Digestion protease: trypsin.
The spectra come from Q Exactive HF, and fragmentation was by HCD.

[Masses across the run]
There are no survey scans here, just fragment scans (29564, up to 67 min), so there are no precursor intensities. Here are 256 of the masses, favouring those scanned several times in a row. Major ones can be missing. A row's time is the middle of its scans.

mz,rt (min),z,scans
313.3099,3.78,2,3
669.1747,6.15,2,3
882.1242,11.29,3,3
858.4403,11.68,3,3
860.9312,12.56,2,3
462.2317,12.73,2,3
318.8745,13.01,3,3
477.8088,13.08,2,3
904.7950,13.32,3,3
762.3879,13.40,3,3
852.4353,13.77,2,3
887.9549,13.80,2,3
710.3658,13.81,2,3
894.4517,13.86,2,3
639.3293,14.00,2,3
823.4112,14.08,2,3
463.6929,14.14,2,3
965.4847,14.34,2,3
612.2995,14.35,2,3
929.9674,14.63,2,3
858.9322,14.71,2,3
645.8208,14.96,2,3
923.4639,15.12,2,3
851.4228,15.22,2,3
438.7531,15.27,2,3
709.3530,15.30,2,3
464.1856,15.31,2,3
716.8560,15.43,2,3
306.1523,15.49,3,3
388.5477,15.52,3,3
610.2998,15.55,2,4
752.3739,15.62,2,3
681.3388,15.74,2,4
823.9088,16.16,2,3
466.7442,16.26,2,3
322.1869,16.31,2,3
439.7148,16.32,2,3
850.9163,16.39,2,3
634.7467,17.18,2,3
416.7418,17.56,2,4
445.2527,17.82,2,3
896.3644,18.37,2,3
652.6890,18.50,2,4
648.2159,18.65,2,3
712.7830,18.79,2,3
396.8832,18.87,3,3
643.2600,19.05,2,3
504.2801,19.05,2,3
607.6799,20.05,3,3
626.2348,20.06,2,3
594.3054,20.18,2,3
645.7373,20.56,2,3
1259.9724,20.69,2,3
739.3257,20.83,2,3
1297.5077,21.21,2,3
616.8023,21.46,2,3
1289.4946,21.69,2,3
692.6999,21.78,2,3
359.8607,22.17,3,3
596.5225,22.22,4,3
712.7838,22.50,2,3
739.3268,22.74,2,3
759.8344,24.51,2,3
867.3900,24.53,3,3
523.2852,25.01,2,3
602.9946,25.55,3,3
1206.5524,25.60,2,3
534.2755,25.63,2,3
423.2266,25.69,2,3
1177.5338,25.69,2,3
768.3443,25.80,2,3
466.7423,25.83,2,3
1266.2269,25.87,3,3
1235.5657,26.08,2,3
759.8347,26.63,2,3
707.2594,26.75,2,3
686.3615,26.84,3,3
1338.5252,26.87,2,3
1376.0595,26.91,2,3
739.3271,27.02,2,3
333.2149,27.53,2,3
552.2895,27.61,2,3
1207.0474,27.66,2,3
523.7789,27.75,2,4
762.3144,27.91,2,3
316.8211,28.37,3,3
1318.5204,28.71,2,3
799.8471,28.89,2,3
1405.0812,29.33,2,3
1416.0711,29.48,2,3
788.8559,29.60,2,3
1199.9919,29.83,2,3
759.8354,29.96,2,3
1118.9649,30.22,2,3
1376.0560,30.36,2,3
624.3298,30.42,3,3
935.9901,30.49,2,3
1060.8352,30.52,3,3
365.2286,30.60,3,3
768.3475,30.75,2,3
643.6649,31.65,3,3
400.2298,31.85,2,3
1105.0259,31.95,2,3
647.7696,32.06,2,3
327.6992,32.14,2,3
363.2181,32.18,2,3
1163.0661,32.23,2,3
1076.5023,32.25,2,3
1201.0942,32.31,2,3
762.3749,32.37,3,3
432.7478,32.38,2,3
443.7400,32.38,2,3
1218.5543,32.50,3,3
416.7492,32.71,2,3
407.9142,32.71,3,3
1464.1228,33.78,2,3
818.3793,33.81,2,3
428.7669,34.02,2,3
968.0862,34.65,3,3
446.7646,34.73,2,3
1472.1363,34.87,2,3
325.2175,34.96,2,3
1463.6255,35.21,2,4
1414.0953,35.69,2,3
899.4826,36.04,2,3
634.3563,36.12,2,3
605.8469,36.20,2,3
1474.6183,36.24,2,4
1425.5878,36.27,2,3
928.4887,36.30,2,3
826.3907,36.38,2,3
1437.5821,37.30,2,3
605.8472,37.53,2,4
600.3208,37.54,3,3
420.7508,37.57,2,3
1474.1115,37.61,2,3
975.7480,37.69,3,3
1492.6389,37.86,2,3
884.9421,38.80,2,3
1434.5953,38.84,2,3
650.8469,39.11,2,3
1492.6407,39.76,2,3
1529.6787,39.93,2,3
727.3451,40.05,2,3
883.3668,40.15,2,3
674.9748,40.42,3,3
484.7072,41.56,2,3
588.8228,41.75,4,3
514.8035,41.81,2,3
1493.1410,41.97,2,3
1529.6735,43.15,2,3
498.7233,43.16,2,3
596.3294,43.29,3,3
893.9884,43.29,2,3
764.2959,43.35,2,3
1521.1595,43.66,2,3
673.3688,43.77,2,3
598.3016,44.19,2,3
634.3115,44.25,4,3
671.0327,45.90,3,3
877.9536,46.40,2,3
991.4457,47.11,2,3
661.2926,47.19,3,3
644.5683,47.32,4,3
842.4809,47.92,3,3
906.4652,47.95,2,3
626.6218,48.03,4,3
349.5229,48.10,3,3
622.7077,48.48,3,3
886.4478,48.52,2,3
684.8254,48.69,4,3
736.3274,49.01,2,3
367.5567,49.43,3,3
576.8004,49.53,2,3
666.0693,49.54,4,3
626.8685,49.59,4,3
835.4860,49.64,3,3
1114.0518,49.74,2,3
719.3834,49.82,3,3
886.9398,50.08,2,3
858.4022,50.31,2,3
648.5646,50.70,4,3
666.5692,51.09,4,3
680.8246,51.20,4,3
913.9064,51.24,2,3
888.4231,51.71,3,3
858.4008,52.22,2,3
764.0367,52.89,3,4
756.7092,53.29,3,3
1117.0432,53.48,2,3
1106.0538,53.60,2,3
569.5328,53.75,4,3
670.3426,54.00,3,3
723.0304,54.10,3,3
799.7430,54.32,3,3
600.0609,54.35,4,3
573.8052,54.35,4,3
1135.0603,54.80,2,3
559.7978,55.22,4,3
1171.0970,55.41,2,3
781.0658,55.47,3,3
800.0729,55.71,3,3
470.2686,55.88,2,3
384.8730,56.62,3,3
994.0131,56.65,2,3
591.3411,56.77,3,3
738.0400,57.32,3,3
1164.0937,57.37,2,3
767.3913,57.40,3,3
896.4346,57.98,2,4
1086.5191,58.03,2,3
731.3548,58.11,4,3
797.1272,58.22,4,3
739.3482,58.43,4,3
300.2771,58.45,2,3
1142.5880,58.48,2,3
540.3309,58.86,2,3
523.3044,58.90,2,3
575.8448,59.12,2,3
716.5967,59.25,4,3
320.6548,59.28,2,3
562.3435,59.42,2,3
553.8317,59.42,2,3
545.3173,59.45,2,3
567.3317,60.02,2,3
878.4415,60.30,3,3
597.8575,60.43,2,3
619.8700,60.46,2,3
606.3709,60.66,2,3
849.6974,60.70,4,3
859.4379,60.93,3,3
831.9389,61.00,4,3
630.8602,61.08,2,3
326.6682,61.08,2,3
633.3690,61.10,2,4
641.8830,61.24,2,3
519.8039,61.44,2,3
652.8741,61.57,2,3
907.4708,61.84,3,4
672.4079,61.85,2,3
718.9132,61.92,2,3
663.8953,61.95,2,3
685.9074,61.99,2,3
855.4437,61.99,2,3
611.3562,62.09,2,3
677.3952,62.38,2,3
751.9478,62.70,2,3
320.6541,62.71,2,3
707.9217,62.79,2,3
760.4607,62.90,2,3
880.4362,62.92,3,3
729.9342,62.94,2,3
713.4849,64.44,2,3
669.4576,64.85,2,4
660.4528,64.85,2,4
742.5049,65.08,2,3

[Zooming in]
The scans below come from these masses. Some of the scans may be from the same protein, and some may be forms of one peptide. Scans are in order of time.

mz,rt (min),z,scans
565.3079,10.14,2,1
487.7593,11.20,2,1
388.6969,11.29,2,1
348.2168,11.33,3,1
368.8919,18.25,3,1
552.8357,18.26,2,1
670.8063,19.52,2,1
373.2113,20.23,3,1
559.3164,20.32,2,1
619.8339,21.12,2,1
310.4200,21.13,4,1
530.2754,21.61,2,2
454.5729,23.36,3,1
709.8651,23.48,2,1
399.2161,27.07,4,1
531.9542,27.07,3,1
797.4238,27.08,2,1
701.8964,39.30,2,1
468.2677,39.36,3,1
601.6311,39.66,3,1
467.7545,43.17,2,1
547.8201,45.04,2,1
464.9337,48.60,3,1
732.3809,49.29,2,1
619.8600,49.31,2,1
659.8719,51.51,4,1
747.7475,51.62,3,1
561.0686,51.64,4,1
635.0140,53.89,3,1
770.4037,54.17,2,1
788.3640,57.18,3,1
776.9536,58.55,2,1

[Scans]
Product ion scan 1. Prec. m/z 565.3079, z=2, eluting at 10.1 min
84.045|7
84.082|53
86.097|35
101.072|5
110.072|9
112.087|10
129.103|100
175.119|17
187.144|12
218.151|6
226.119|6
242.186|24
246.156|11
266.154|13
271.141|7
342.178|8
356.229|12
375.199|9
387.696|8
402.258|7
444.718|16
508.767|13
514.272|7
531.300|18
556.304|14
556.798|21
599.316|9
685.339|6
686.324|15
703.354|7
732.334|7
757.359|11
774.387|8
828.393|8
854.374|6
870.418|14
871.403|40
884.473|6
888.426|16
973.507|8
Fragment matches: 175.119 [y1] | 246.156 [y2] | 402.258 [y3] | 531.300 [y4] | 703.354 [y6] | 774.387 [y7] | 387.696 [y7(2+)] | 888.426 [y8] | 444.718 [y8(2+)] | 508.767 [y9(2+)] | 242.186 [b2] | 356.229 [b3] | 599.316 [b6] | 514.272 [y4-NH3] | 685.339 [y6-H2O] | 686.324 [y6-NH3] | 757.359 [y7-NH3] | 870.418 [y8-H2O] | 871.403 [y8-NH3] | 556.304 [precursor-H2O(2+)] | 556.798 [precursor-NH3(2+)] | 84.045 [Imm-E-H2O] | 84.082 [Imm-K-NH3] | 86.097 [Imm-L/I] | 112.087 [Imm-R-NH3]
Potential peptides:
* LKNAGDERAR | 99%

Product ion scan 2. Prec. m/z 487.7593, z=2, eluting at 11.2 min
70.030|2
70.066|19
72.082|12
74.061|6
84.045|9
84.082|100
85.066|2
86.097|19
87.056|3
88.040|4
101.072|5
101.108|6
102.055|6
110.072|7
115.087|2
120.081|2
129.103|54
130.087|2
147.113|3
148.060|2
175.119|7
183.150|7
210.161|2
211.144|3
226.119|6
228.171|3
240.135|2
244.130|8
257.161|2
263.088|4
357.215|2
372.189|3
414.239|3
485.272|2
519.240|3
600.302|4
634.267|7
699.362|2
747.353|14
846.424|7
Fragment matches: 148.060 [y1] | 263.088 [y2] | 519.240 [y5] | 634.267 [y6] | 747.353 [y7] | 846.424 [y8] | 228.171 [b2] | 414.239 [b8(2+)] | 210.161 [b2-H2O] | 211.144 [b2-NH3] | 101.108 [a1] | 257.161 [internal-KGA] | 357.215 [internal-IDK] | 372.189 [internal-DKGA] | 72.082 [Imm-V] | 84.045 [Imm-E-H2O] | 84.082 [Imm-K-NH3] | 86.097 [Imm-L/I] | 88.040 [Imm-D] | 102.055 [Imm-E]
Potential peptides:
* KVIDKGADE | 99%

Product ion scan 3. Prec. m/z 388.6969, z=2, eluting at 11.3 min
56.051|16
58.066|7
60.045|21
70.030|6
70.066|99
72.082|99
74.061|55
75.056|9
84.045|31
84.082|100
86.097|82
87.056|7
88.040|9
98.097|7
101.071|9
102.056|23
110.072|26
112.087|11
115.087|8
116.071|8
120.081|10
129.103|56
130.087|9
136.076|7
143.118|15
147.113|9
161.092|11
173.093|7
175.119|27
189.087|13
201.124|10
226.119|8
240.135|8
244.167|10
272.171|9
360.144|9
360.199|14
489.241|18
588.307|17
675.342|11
Fragment matches: 175.119 [y1] | 360.199 [y3] | 489.241 [y4] | 588.307 [y5] | 675.342 [y6] | 189.087 [b2] | 74.061 [a1] | 161.092 [a2] | 60.045 [Imm-S] | 72.082 [Imm-V] | 84.045 [Imm-E-H2O] | 87.056 [Imm-N] | 102.056 [Imm-E] | 112.087 [Imm-R-NH3]
Potential peptides:
* TSVENAR | 99%

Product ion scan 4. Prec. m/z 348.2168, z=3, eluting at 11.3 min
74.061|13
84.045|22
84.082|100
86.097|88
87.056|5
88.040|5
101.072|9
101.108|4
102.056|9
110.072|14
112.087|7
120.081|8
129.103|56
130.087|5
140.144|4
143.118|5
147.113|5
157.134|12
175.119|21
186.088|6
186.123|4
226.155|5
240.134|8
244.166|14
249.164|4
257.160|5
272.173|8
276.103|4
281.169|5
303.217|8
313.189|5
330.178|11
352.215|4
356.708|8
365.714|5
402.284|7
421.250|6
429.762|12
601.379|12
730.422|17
Fragment matches: 175.119 [y1] | 303.217 [y2] | 402.284 [y3] | 601.379 [y5] | 730.422 [y6] | 365.714 [y6(2+)] | 429.762 [y7(2+)] | 356.708 [y6-H2O(2+)] | 421.250 [y7-NH3(2+)] | 157.134 [a2] | 84.045 [Imm-E-H2O] | 84.082 [Imm-K-NH3] | 86.097 [Imm-L/I] | 101.072 [Imm-Q] | 101.108 [Imm-K] | 102.056 [Imm-E] | 112.087 [Imm-R-NH3]
Potential peptides:
* ALKEAQVKR | 99%

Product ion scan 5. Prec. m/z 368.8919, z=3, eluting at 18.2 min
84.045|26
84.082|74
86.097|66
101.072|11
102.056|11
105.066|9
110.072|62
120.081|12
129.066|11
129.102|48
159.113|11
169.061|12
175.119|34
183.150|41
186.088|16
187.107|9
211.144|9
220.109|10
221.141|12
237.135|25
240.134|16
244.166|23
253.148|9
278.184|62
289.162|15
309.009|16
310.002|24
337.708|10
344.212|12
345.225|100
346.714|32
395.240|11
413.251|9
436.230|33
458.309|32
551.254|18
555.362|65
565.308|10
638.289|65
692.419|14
Fragment matches: 175.119 [y1] | 345.225 [y3] | 458.309 [y4] | 555.362 [y5] | 278.184 [y5(2+)] | 692.419 [y6] | 346.714 [y6(2+)] | 186.088 [b2] | 413.251 [b4] | 169.061 [b2-NH3] | 395.240 [b4-H2O] | 183.150 [internal-PI-CO] | 211.144 [internal-PI] | 237.135 [internal-VH] | 84.045 [Imm-Q-NH3] | 84.082 [Imm-K-NH3] | 86.097 [Imm-L/I] | 101.072 [Imm-Q] | 110.072 [Imm-H]
Potential peptides:
* GQKVHPIGIR | 99%

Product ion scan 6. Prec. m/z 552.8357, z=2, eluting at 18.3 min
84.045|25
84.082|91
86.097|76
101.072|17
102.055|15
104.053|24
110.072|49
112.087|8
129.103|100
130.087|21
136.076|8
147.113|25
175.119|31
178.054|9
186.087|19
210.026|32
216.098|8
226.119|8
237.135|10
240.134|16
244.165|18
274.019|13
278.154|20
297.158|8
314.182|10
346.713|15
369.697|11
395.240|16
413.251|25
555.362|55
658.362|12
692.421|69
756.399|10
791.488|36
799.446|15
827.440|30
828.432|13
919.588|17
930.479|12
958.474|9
The same neutral mass as scan 5, at another charge and at about the same time. Shared peaks include scan 5's b2, b4, y1, y5, y6 and y6(2+).
Fragment matches: 175.119 [y1] | 555.362 [y5] | 692.421 [y6] | 346.713 [y6(2+)] | 791.488 [y7] | 919.588 [y8] | 186.087 [b2] | 314.182 [b3] | 413.251 [b4] | 297.158 [b3-NH3] | 395.240 [b4-H2O] | 237.135 [internal-VH] | 84.045 [Imm-Q-NH3] | 84.082 [Imm-K-NH3] | 86.097 [Imm-L/I] | 101.072 [Imm-Q] | 110.072 [Imm-H] | 112.087 [Imm-R-NH3]
Potential peptides:
* GQKVHPIGIR | 99%

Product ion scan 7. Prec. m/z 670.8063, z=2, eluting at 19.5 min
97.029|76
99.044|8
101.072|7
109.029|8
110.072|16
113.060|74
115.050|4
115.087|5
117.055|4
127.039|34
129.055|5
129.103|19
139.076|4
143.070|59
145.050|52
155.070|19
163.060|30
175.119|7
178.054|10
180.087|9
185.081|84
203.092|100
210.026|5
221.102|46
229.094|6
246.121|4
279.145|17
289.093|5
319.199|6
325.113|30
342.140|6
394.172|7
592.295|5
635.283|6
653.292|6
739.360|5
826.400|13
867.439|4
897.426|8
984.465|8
Fragment matches: 319.199 [y3] | 592.295 [y6] | 739.360 [y7] | 826.400 [y8] | 897.426 [y9] | 984.465 [y10] | 115.050 [b2] | 229.094 [b4] | 129.103 [y1-H2O] | 101.072 [Imm-Q]
Potential peptides:
* GGGGQSASFSGETAK | 90%

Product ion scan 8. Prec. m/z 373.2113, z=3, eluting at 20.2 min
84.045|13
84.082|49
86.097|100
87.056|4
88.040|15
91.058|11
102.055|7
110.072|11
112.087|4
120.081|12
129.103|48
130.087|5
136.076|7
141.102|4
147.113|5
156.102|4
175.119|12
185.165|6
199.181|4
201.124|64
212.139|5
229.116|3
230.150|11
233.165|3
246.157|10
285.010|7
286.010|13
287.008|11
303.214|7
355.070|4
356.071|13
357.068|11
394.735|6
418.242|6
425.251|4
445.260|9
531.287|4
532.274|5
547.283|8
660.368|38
Fragment matches: 147.113 [y1] | 303.214 [y2] | 418.242 [y3] | 547.283 [y4] | 660.368 [y5] | 394.735 [y6(2+)] | 445.260 [y7(2+)] | 229.116 [b2] | 129.103 [y1-H2O] | 130.087 [y1-NH3] | 88.040 [a1] | 201.124 [a2] | 212.139 [internal-TK-H2O] | 230.150 [internal-TK] | 84.045 [Imm-E-H2O] | 84.082 [Imm-K-NH3] | 86.097 [Imm-L/I] | 102.055 [Imm-E] | 112.087 [Imm-R-NH3]
Potential peptides:
* DITKLEDRK | 99%

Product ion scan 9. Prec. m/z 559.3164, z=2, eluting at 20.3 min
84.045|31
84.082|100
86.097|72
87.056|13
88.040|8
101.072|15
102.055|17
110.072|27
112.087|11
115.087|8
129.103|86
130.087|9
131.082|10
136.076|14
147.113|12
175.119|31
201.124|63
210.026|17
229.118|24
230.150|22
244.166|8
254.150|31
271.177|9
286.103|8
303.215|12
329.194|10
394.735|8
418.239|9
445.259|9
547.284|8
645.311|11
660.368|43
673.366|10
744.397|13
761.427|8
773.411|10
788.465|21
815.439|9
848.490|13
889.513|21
Same neutral mass as scan 8, in a different charge state and at about the same time. The peaks in common include scan 8's b2, y1, y2, y3, y4, y5, y6(2+) and y7(2+).
Fragment matches: 147.113 [y1] | 303.215 [y2] | 418.239 [y3] | 547.284 [y4] | 660.368 [y5] | 788.465 [y6] | 394.735 [y6(2+)] | 889.513 [y7] | 445.259 [y7(2+)] | 229.118 [b2] | 129.103 [y1-H2O] | 130.087 [y1-NH3] | 88.040 [a1] | 201.124 [a2] | 84.045 [Imm-E-H2O] | 84.082 [Imm-K-NH3] | 86.097 [Imm-L/I] | 102.055 [Imm-E] | 112.087 [Imm-R-NH3]
Potential peptides:
* DITKLEDRK | 99%

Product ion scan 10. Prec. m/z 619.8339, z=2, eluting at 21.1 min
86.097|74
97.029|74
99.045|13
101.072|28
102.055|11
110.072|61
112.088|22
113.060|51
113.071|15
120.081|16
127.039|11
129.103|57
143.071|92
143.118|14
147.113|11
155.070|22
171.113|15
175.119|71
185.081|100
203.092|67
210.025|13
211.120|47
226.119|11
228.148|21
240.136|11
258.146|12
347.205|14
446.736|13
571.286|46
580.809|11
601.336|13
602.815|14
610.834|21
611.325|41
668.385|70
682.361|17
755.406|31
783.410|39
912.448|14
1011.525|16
Fragment matches: 175.119 [y1] | 347.205 [y3] | 668.385 [y6] | 783.410 [y7] | 912.448 [y8] | 1011.525 [y9] | 228.148 [b2] | 571.286 [b5] | 755.406 [b7] | 446.736 [b8(2+)] | 211.120 [b2-NH3] | 610.834 [precursor-H2O(2+)] | 611.325 [precursor-NH3(2+)] | 86.097 [Imm-L/I] | 102.055 [Imm-E] | 110.072 [Imm-H] | 112.088 [Imm-R-NH3]
Potential peptides:
* ARVEDALHATR | 99%

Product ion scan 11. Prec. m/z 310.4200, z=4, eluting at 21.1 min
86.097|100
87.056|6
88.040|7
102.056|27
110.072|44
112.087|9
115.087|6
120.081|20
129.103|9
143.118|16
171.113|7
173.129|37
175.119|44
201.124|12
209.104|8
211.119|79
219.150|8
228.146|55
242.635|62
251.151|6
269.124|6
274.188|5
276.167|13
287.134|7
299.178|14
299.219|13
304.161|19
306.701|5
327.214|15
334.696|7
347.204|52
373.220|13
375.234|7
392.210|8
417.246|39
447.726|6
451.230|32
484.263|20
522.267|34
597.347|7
Same neutral mass as scan 10, at another charge and at about the same time. Shared peaks include scan 10's b2, y1 and y3.
Fragment matches: 175.119 [y1] | 276.167 [y2] | 347.204 [y3] | 484.263 [y4] | 242.635 [y4(2+)] | 597.347 [y5] | 299.178 [y5(2+)] | 334.696 [y6(2+)] | 392.210 [y7(2+)] | 228.146 [b2] | 327.214 [b3] | 447.726 [y8-H2O(2+)] | 211.119 [b2-NH3] | 299.219 [a3] | 209.104 [internal-HA] | 251.151 [internal-LH] | 86.097 [Imm-L/I] | 88.040 [Imm-D] | 102.056 [Imm-E] | 110.072 [Imm-H] | 112.087 [Imm-R-NH3]
Potential peptides:
* ARVEDALHATR | 99%

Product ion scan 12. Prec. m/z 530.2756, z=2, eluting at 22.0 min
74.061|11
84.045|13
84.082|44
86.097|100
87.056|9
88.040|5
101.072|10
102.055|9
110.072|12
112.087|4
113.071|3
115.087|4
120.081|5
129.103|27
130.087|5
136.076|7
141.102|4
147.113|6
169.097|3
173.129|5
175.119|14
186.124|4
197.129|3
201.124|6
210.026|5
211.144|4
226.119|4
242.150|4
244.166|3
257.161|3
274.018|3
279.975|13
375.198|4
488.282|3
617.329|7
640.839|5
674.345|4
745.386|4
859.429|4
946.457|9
Fragment matches: 175.119 [y1] | 375.198 [y3] | 488.282 [y4] | 617.329 [y5] | 745.386 [y6] | 859.429 [y7] | 946.457 [y8] | 201.124 [b2] | 173.129 [a2] | 84.045 [Imm-E-H2O] | 86.097 [Imm-L/I] | 87.056 [Imm-N] | 101.072 [Imm-Q] | 102.055 [Imm-E] | 112.087 [Imm-R-NH3]
Potential peptides:
* ISNQELAER | 99%

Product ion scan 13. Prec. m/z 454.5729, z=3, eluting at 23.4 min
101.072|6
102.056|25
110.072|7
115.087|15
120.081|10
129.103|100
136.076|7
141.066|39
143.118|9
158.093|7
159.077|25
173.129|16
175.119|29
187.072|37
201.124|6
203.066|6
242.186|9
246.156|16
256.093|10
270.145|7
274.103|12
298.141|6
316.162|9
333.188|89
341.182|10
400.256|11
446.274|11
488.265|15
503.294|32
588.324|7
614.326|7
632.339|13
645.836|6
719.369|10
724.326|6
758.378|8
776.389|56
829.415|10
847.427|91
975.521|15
Fragment matches: 175.119 [y1] | 246.156 [y2] | 333.188 [y3] | 446.274 [y4] | 503.294 [y5] | 632.339 [y6] | 719.369 [y7] | 776.389 [y8] | 847.427 [y9] | 975.521 [y10] | 488.265 [y10(2+)] | 588.324 [y12(2+)] | 645.836 [y13(2+)] | 187.072 [b2] | 274.103 [b3] | 158.093 [y1-NH3] | 316.162 [y3-NH3] | 614.326 [y6-H2O] | 758.378 [y8-H2O] | 829.415 [y9-H2O] | 256.093 [b3-H2O] | 159.077 [a2] | 173.129 [internal-SL-CO] | 201.124 [internal-SL] | 203.066 [internal-DS] | 242.186 [internal-LK] | 400.256 [internal-SLKA] | 102.056 [Imm-E]
Potential peptides:
* ADSLKAGSEGLSAR | 99%

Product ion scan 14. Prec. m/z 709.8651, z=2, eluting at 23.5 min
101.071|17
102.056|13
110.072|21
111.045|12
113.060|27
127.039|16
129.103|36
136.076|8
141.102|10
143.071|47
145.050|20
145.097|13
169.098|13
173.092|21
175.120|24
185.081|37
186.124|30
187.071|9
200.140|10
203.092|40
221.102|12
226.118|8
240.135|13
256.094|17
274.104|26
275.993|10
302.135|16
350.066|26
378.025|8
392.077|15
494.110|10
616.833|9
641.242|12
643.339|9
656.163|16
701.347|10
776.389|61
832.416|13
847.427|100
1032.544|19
Fragment matches: 175.120 [y1] | 776.389 [y8] | 847.427 [y9] | 1032.544 [y10] | 616.833 [y12(2+)] | 187.071 [b2] | 274.104 [b3] | 643.339 [b6] | 256.094 [b3-H2O] | 701.347 [precursor-NH3(2+)] | 102.056 [Imm-E]
Potential peptides:
* ADSLK(cam)AGSEGLSAR | 40%

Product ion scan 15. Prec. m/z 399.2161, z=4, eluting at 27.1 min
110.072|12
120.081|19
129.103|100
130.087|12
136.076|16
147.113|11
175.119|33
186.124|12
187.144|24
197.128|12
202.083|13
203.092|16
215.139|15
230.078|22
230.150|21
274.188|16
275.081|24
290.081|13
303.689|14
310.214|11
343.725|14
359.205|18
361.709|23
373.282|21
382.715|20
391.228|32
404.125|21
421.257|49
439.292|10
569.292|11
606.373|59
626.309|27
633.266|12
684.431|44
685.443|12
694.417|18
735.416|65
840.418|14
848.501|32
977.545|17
Fragment matches: 175.119 [y1] | 274.188 [y2] | 421.257 [y3] | 606.373 [y5] | 303.689 [y5(2+)] | 735.416 [y6] | 848.501 [y7] | 977.545 [y8] | 569.292 [y9(2+)] | 626.309 [y10(2+)] | 215.139 [b2] | 359.205 [y6-H2O(2+)] | 197.128 [b2-H2O] | 187.144 [a2] | 186.124 [internal-GK] | 230.150 [internal-TK] | 275.081 [internal-NC(cam)] | 290.081 [internal-C(cam)E] | 404.125 [internal-NC(cam)E] | 120.081 [Imm-F]
Potential peptides:
* ITKNC(cam)EIEGKFVR | 99%

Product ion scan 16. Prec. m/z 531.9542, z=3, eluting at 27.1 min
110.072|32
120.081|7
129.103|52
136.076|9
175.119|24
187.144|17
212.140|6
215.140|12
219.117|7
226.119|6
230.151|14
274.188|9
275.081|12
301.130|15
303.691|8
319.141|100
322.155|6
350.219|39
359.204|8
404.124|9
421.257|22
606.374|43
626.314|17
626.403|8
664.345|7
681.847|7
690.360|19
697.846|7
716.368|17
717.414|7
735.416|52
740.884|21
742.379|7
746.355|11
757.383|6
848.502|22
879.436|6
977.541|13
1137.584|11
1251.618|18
The same neutral mass as scan 15, in a different charge state and at about the same time. Shared peaks include that scan's y2, y3, y5, y5(2+), y6, y7, y8 and y10(2+).
Fragment matches: 175.119 [y1] | 274.188 [y2] | 421.257 [y3] | 606.374 [y5] | 303.691 [y5(2+)] | 735.416 [y6] | 848.502 [y7] | 977.541 [y8] | 1137.584 [y9] | 1251.618 [y10] | 626.314 [y10(2+)] | 690.360 [y11(2+)] | 740.884 [y12(2+)] | 215.140 [b2] | 746.355 [b6] | 359.204 [y6-H2O(2+)] | 681.847 [y11-NH3(2+)] | 187.144 [a2] | 212.140 [internal-TK-H2O] | 230.151 [internal-TK] | 275.081 [internal-NC(cam)] | 404.124 [internal-NC(cam)E] | 120.081 [Imm-F]
Potential peptides:
* ITKNC(cam)EIEGKFVR | 99%

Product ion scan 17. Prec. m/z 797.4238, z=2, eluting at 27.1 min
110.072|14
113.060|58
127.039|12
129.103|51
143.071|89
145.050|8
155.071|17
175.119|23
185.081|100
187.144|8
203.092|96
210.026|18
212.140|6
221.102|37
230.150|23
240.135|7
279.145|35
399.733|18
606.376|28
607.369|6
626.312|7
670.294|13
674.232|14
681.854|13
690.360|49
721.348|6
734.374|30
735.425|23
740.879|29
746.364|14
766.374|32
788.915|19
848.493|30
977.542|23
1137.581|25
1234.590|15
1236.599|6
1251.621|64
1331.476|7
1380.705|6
Same neutral mass as scan 15, in a different charge state and at about the same time. Shared peaks include scan 15's y1, y5, y6, y7, y8 and y10(2+).
Fragment matches: 175.119 [y1] | 606.376 [y5] | 735.425 [y6] | 848.493 [y7] | 977.542 [y8] | 1137.581 [y9] | 1251.621 [y10] | 626.312 [y10(2+)] | 690.360 [y11(2+)] | 740.879 [y12(2+)] | 746.364 [b6] | 1234.590 [y10-NH3] | 681.854 [y11-NH3(2+)] | 187.144 [a2] | 788.915 [precursor-NH3(2+)]
Potential peptides:
* ITKNC(cam)EIEGKFVR | 99%

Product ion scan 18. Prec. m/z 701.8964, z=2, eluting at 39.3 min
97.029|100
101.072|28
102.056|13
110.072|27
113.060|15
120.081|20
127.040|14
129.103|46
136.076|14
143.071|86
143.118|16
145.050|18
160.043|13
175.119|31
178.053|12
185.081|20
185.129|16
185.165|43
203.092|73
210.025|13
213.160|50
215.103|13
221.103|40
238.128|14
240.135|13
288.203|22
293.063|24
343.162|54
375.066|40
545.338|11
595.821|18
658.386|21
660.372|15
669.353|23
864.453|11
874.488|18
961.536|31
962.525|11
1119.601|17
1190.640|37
Fragment matches: 175.119 [y1] | 288.203 [y2] | 545.338 [y4] | 660.372 [y5] | 874.488 [y7] | 961.536 [y8] | 1119.601 [y10] | 1190.640 [y11] | 595.821 [y11(2+)] | 213.160 [b2] | 185.165 [a2] | 102.056 [Imm-E]
Potential peptides:
* VLASASTLDKELR | 99%

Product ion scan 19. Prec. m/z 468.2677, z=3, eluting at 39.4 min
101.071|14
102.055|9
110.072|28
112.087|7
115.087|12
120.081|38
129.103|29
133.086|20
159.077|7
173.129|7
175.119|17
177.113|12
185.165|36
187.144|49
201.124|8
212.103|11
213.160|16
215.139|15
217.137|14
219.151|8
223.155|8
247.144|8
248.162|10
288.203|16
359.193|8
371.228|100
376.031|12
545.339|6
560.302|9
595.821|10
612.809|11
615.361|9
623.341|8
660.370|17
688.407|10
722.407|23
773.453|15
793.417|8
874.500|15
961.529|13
The same neutral mass as scan 18, in a different charge state and at about the same time. The peaks in common include that scan's b2, y1, y2, y4, y5, y7, y8 and y11(2+).
Fragment matches: 175.119 [y1] | 288.203 [y2] | 545.339 [y4] | 660.370 [y5] | 773.453 [y6] | 874.500 [y7] | 961.529 [y8] | 560.302 [y10(2+)] | 595.821 [y11(2+)] | 213.160 [b2] | 371.228 [b4] | 185.165 [a2] | 159.077 [internal-AS] | 187.144 [internal-TL-CO] | 215.139 [internal-TL] | 102.055 [Imm-E] | 112.087 [Imm-R-NH3]
Potential peptides:
* VLASASTLDKELR | 99%

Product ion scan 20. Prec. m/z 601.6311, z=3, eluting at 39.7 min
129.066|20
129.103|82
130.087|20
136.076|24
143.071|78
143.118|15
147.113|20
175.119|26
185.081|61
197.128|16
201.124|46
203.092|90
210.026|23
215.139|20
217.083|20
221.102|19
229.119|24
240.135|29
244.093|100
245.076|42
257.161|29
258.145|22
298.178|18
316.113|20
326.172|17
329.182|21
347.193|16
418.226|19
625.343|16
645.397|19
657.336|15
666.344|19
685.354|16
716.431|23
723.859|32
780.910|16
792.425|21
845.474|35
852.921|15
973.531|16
Fragment matches: 147.113 [y1] | 347.193 [y3] | 418.226 [y4] | 645.397 [y6] | 716.431 [y7] | 845.474 [y8] | 973.531 [y9] | 666.344 [y13(2+)] | 723.859 [y14(2+)] | 129.066 [b2] | 244.093 [b3] | 129.103 [y1-H2O] | 130.087 [y1-NH3] | 258.145 [y2-H2O] | 329.182 [y3-H2O] | 657.336 [y13-H2O(2+)] | 316.113 [internal-DEA]
Potential peptides:
* AGDLDEASAQEAVKAAEK | 99%

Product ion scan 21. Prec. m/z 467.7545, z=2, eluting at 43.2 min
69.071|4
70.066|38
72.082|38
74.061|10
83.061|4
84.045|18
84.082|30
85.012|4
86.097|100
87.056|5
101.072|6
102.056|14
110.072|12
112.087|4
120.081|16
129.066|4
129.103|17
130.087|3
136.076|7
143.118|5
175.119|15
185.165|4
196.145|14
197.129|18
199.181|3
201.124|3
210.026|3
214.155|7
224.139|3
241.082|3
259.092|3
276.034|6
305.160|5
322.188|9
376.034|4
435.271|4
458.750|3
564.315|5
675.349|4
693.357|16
Fragment matches: 175.119 [y1] | 322.188 [y2] | 435.271 [y3] | 564.315 [y4] | 693.357 [y5] | 305.160 [y2-NH3] | 675.349 [y5-H2O] | 224.139 [b2-H2O] | 101.072 [a1] | 214.155 [a2] | 458.750 [precursor-H2O(2+)] | 241.082 [internal-EE-H2O] | 259.092 [internal-EE] | 84.045 [Imm-E-H2O] | 86.097 [Imm-L/I] | 102.056 [Imm-E] | 112.087 [Imm-R-NH3] | 120.081 [Imm-F]
Potential peptides:
* QIEEIFR | 99%

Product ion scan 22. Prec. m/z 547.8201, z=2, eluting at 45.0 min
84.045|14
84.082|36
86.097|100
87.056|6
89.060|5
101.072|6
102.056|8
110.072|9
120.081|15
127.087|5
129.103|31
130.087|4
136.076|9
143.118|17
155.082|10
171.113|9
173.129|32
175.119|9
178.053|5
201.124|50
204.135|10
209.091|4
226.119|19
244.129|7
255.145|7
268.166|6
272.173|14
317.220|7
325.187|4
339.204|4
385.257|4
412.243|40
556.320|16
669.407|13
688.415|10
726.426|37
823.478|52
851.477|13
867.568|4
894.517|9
Fragment matches: 175.119 [y1] | 272.173 [y2] | 385.257 [y3] | 556.320 [y5] | 669.407 [y6] | 726.426 [y7] | 412.243 [y8(2+)] | 894.517 [y9] | 201.124 [b2] | 255.145 [y2-NH3] | 173.129 [a2] | 127.087 [internal-PG-CO] | 143.118 [internal-GL-CO] | 155.082 [internal-PG] | 171.113 [internal-GL] | 226.119 [internal-APG] | 268.166 [internal-PGL] | 325.187 [internal-NIP] | 339.204 [internal-LAPG] | 86.097 [Imm-L/I] | 87.056 [Imm-N]
Potential peptides:
* SLAPGLGNIPR | 99%

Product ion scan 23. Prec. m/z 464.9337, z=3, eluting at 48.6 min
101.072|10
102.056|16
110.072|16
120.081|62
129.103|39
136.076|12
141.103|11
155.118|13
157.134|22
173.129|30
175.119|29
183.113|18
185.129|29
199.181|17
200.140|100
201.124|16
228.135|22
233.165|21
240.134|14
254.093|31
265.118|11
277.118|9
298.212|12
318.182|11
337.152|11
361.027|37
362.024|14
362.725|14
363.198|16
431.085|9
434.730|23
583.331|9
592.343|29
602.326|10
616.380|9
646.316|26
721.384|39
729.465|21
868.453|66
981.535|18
Fragment matches: 175.119 [y1] | 363.198 [y3] | 592.343 [y5] | 721.384 [y6] | 868.453 [y7] | 434.730 [y7(2+)] | 981.535 [y8] | 583.331 [y10(2+)] | 228.135 [b2] | 200.140 [a2] | 157.134 [internal-IA-CO] | 185.129 [internal-IA] | 277.118 [internal-FE] | 298.212 [internal-IAL] | 102.056 [Imm-E] | 120.081 [Imm-F]
Potential peptides:
* NIALIFEKTSTR | 99%

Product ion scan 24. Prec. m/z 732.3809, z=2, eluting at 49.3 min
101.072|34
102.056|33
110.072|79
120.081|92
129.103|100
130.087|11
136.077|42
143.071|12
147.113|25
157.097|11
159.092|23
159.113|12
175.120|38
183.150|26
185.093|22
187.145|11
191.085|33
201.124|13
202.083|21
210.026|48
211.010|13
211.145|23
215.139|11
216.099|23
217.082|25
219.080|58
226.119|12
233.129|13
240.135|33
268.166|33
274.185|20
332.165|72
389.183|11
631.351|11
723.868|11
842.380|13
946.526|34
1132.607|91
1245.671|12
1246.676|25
Fragment matches: 175.120 [y1] | 631.351 [y6] | 946.526 [y9] | 1132.607 [y11] | 1245.671 [y12] | 219.080 [b2] | 332.165 [b3] | 389.183 [b4] | 268.166 [b3-CH4SO] | 191.085 [a2] | 723.868 [precursor-NH3(2+)] | 102.056 [Imm-E]
Potential peptides:
* M(ox)AIGETLTNIAASR | 90%

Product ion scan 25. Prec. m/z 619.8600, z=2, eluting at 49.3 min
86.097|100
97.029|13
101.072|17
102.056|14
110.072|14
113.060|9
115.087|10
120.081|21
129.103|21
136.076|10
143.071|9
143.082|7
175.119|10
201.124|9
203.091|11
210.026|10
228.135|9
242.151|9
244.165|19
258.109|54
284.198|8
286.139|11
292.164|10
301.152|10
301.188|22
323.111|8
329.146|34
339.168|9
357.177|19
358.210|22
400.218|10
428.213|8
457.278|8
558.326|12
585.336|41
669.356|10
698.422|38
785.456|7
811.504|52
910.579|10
Fragment matches: 244.165 [y2] | 301.188 [y3] | 358.210 [y4] | 457.278 [y5] | 585.336 [y7] | 698.422 [y8] | 811.504 [y9] | 910.579 [y10] | 143.082 [b2] | 258.109 [b3] | 329.146 [b4] | 428.213 [b5] | 129.103 [y1-H2O] | 115.087 [a2] | 301.152 [a4] | 400.218 [a5] | 228.135 [internal-GAV] | 242.151 [internal-LGA] | 284.198 [internal-AVL] | 286.139 [internal-DAV] | 357.177 [internal-ADAV] | 86.097 [Imm-L/I]
Potential peptides:
* AADAVLLGAVGGPK | 99%

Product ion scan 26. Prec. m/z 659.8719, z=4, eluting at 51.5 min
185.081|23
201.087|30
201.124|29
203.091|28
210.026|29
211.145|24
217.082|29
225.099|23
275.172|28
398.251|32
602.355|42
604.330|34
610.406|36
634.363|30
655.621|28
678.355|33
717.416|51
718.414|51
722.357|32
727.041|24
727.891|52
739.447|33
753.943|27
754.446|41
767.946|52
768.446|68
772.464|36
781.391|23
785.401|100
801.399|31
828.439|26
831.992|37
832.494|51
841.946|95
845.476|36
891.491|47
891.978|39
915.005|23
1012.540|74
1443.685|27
Fragment matches: 275.172 [y3] | 604.330 [y6] | 717.416 [y7] | 845.476 [y8] | 398.251 [b4] | 610.406 [b6] | 739.447 [b7] | 1012.540 [b10] | 634.363 [b12(2+)] | 718.414 [b14(2+)] | 767.946 [b15(2+)] | 831.992 [b16(2+)] | 201.124 [y2-NH3] | 828.439 [y8-NH3] | 754.446 [y14-H2O(2+)] | 655.621 [precursor-NH3(4+)] | 768.446 [b15(2+) iso1] | 832.494 [b16(2+) iso1]
Potential peptides:
* RLGAVIEASDVRPAVKEQIESLGAK | 99%

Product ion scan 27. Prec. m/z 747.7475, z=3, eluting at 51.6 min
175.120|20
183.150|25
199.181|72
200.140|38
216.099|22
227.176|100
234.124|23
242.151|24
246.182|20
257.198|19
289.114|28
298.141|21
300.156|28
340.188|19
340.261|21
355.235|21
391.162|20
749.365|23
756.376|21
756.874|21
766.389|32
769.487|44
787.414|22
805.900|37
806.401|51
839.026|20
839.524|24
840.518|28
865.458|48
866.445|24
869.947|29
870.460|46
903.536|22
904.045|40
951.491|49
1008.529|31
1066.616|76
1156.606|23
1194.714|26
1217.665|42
Fragment matches: 246.182 [y2] | 769.487 [y7] | 840.518 [y8] | 1066.616 [y10] | 1194.714 [y11] | 839.026 [y16(2+)] | 903.536 [y17(2+)] | 289.114 [b3] | 298.141 [internal-PEA] | 300.156 [internal-EGL] | 340.188 [internal-PIE] | 355.235 [internal-GLIA] | 391.162 [internal-NFE] | 839.524 [y16(2+) iso1] | 904.045 [y17(2+) iso1]
Potential peptides:
* SSNFEGLIAKKPEAPIEIAVK | 90%

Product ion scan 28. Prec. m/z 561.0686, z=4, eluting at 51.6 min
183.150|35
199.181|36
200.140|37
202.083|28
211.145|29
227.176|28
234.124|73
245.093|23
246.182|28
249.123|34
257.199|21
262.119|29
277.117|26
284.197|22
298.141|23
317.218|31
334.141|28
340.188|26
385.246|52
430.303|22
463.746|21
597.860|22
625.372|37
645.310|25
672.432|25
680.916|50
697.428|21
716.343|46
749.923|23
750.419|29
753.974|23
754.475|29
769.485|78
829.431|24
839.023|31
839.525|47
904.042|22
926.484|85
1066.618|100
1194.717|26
Same neutral mass as scan 27, in a different charge state and at about the same time. Recurring here: scan 27's y2, y7, y10, y11 and y16(2+).
Fragment matches: 246.182 [y2] | 317.218 [y3] | 430.303 [y4] | 672.432 [y6] | 769.485 [y7] | 385.246 [y7(2+)] | 1066.618 [y10] | 1194.717 [y11] | 597.860 [y11(2+)] | 697.428 [y13(2+)] | 753.974 [y14(2+)] | 839.023 [y16(2+)] | 284.197 [internal-GLI] | 298.141 [internal-PEA] | 334.141 [internal-FEG] | 340.188 [internal-PIE] | 754.475 [y14(2+) iso1] | 839.525 [y16(2+) iso1]
Potential peptides:
* SSNFEGLIAKKPEAPIEIAVK | 99%

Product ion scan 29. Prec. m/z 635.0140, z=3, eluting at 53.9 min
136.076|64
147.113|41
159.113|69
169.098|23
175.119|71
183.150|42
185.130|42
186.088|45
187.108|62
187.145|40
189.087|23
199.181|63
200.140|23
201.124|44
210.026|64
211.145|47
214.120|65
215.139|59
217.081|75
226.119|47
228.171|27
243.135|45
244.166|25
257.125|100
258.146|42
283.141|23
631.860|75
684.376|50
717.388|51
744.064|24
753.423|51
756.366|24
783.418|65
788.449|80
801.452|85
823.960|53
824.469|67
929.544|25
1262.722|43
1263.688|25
Fragment matches: 147.113 [y1] | 801.452 [y7] | 929.544 [y8] | 1262.722 [y11] | 631.860 [y11(2+)] | 788.449 [y14(2+)] | 823.960 [y15(2+)] | 257.125 [b3] | 228.171 [y2-H2O] | 136.076 [Imm-Y] | 824.469 [y15(2+) iso1]
Potential peptides:
* AGQAALEYGLKNLDVNVK | 90%

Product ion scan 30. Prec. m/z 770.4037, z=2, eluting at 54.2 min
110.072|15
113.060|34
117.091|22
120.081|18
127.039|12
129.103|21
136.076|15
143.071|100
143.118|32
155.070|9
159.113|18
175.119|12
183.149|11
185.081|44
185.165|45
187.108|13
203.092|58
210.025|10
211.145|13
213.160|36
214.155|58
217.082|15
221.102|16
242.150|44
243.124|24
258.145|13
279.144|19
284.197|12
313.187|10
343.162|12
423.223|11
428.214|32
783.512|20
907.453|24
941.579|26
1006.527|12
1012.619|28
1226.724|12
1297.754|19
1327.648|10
Fragment matches: 423.223 [y3] | 907.453 [y8] | 1006.527 [y9] | 1327.648 [y12] | 213.160 [b2] | 284.197 [b3] | 129.103 [y1-H2O] | 258.145 [y2-H2O] | 185.165 [a2] | 428.214 [internal-ENAL] | 120.081 [Imm-F] | 136.076 [Imm-Y]
Potential peptides:
* VIASYVGENALFEK | 90%

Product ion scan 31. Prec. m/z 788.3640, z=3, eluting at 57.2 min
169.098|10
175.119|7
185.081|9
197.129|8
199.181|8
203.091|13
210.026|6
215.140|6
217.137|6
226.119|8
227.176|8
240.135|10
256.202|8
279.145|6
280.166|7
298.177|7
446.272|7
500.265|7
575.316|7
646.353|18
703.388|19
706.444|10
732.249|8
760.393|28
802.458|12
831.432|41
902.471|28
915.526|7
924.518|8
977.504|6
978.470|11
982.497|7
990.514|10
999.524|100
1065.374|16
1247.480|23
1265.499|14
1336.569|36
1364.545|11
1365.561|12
Fragment matches: 175.119 [y1] | 446.272 [y4] | 575.316 [y5] | 646.353 [y6] | 760.393 [y7] | 831.432 [y8] | 902.471 [y9] | 999.524 [y10] | 500.265 [y10(2+)] | 1065.374 [b10] | 1265.499 [b12] | 982.497 [y10-NH3] | 1247.480 [b12-H2O] | 169.098 [internal-PA] | 197.129 [internal-VP] | 240.135 [internal-PAA]
Potential peptides:
* SGYTGEDGFEISVPAANAESLAR, carrying a sodium ion in place of a proton (+21.982 Da) at an undetermined site | 40%

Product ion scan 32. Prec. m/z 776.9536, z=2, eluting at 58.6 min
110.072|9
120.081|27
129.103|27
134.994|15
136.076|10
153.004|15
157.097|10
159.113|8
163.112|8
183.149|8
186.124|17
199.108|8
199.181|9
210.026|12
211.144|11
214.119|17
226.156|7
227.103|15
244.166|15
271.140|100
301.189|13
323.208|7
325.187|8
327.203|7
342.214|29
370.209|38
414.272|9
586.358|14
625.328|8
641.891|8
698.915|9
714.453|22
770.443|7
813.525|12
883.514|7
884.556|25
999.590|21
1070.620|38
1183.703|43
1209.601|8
Fragment matches: 244.166 [y2] | 301.189 [y3] | 414.272 [y4] | 586.358 [y6] | 714.453 [y7] | 813.525 [y8] | 884.556 [y9] | 999.590 [y10] | 1070.620 [y11] | 1183.703 [y12] | 641.891 [y13(2+)] | 698.915 [y14(2+)] | 157.097 [b2] | 271.140 [b3] | 370.209 [b4] | 226.156 [y2-H2O] | 129.103 [a2] | 342.214 [a4] | 186.124 [internal-VN-CO] | 214.119 [internal-VN] | 327.203 [internal-NVL]
Potential peptides:
* GVNVLADAVKATLGPK | 99%

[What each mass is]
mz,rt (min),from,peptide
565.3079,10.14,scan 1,LKNAGDERAR
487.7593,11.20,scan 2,KVIDKGADE
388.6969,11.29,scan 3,TSVENAR
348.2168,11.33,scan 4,ALKEAQVKR
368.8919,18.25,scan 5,GQKVHPIGIR
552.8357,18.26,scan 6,GQKVHPIGIR
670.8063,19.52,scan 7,GGGGQSASFSGETAK
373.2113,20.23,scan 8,DITKLEDRK
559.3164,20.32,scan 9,DITKLEDRK
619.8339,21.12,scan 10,ARVEDALHATR
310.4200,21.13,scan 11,ARVEDALHATR
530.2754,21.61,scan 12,ISNQELAER
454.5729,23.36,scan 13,ADSLKAGSEGLSAR
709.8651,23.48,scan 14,ADSLK(cam)AGSEGLSAR (only a guess)
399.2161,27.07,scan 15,ITKNC(cam)EIEGKFVR
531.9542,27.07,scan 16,ITKNC(cam)EIEGKFVR
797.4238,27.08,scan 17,ITKNC(cam)EIEGKFVR
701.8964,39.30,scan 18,VLASASTLDKELR
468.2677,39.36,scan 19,VLASASTLDKELR
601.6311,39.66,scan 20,AGDLDEASAQEAVKAAEK
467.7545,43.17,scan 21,QIEEIFR
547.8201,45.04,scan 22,SLAPGLGNIPR
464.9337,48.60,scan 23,NIALIFEKTSTR
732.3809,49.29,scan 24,M(ox)AIGETLTNIAASR
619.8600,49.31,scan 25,AADAVLLGAVGGPK
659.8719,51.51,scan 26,RLGAVIEASDVRPAVKEQIESLGAK
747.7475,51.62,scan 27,SSNFEGLIAKKPEAPIEIAVK
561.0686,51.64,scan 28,SSNFEGLIAKKPEAPIEIAVK
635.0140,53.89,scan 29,AGQAALEYGLKNLDVNVK
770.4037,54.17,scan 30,VIASYVGENALFEK
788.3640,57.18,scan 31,"SGYTGEDGFEISVPAANAESLAR, carrying a sodium ion in place of a proton (+21.982 Da) at an undetermined site (only a guess)"
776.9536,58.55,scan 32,GVNVLADAVKATLGPK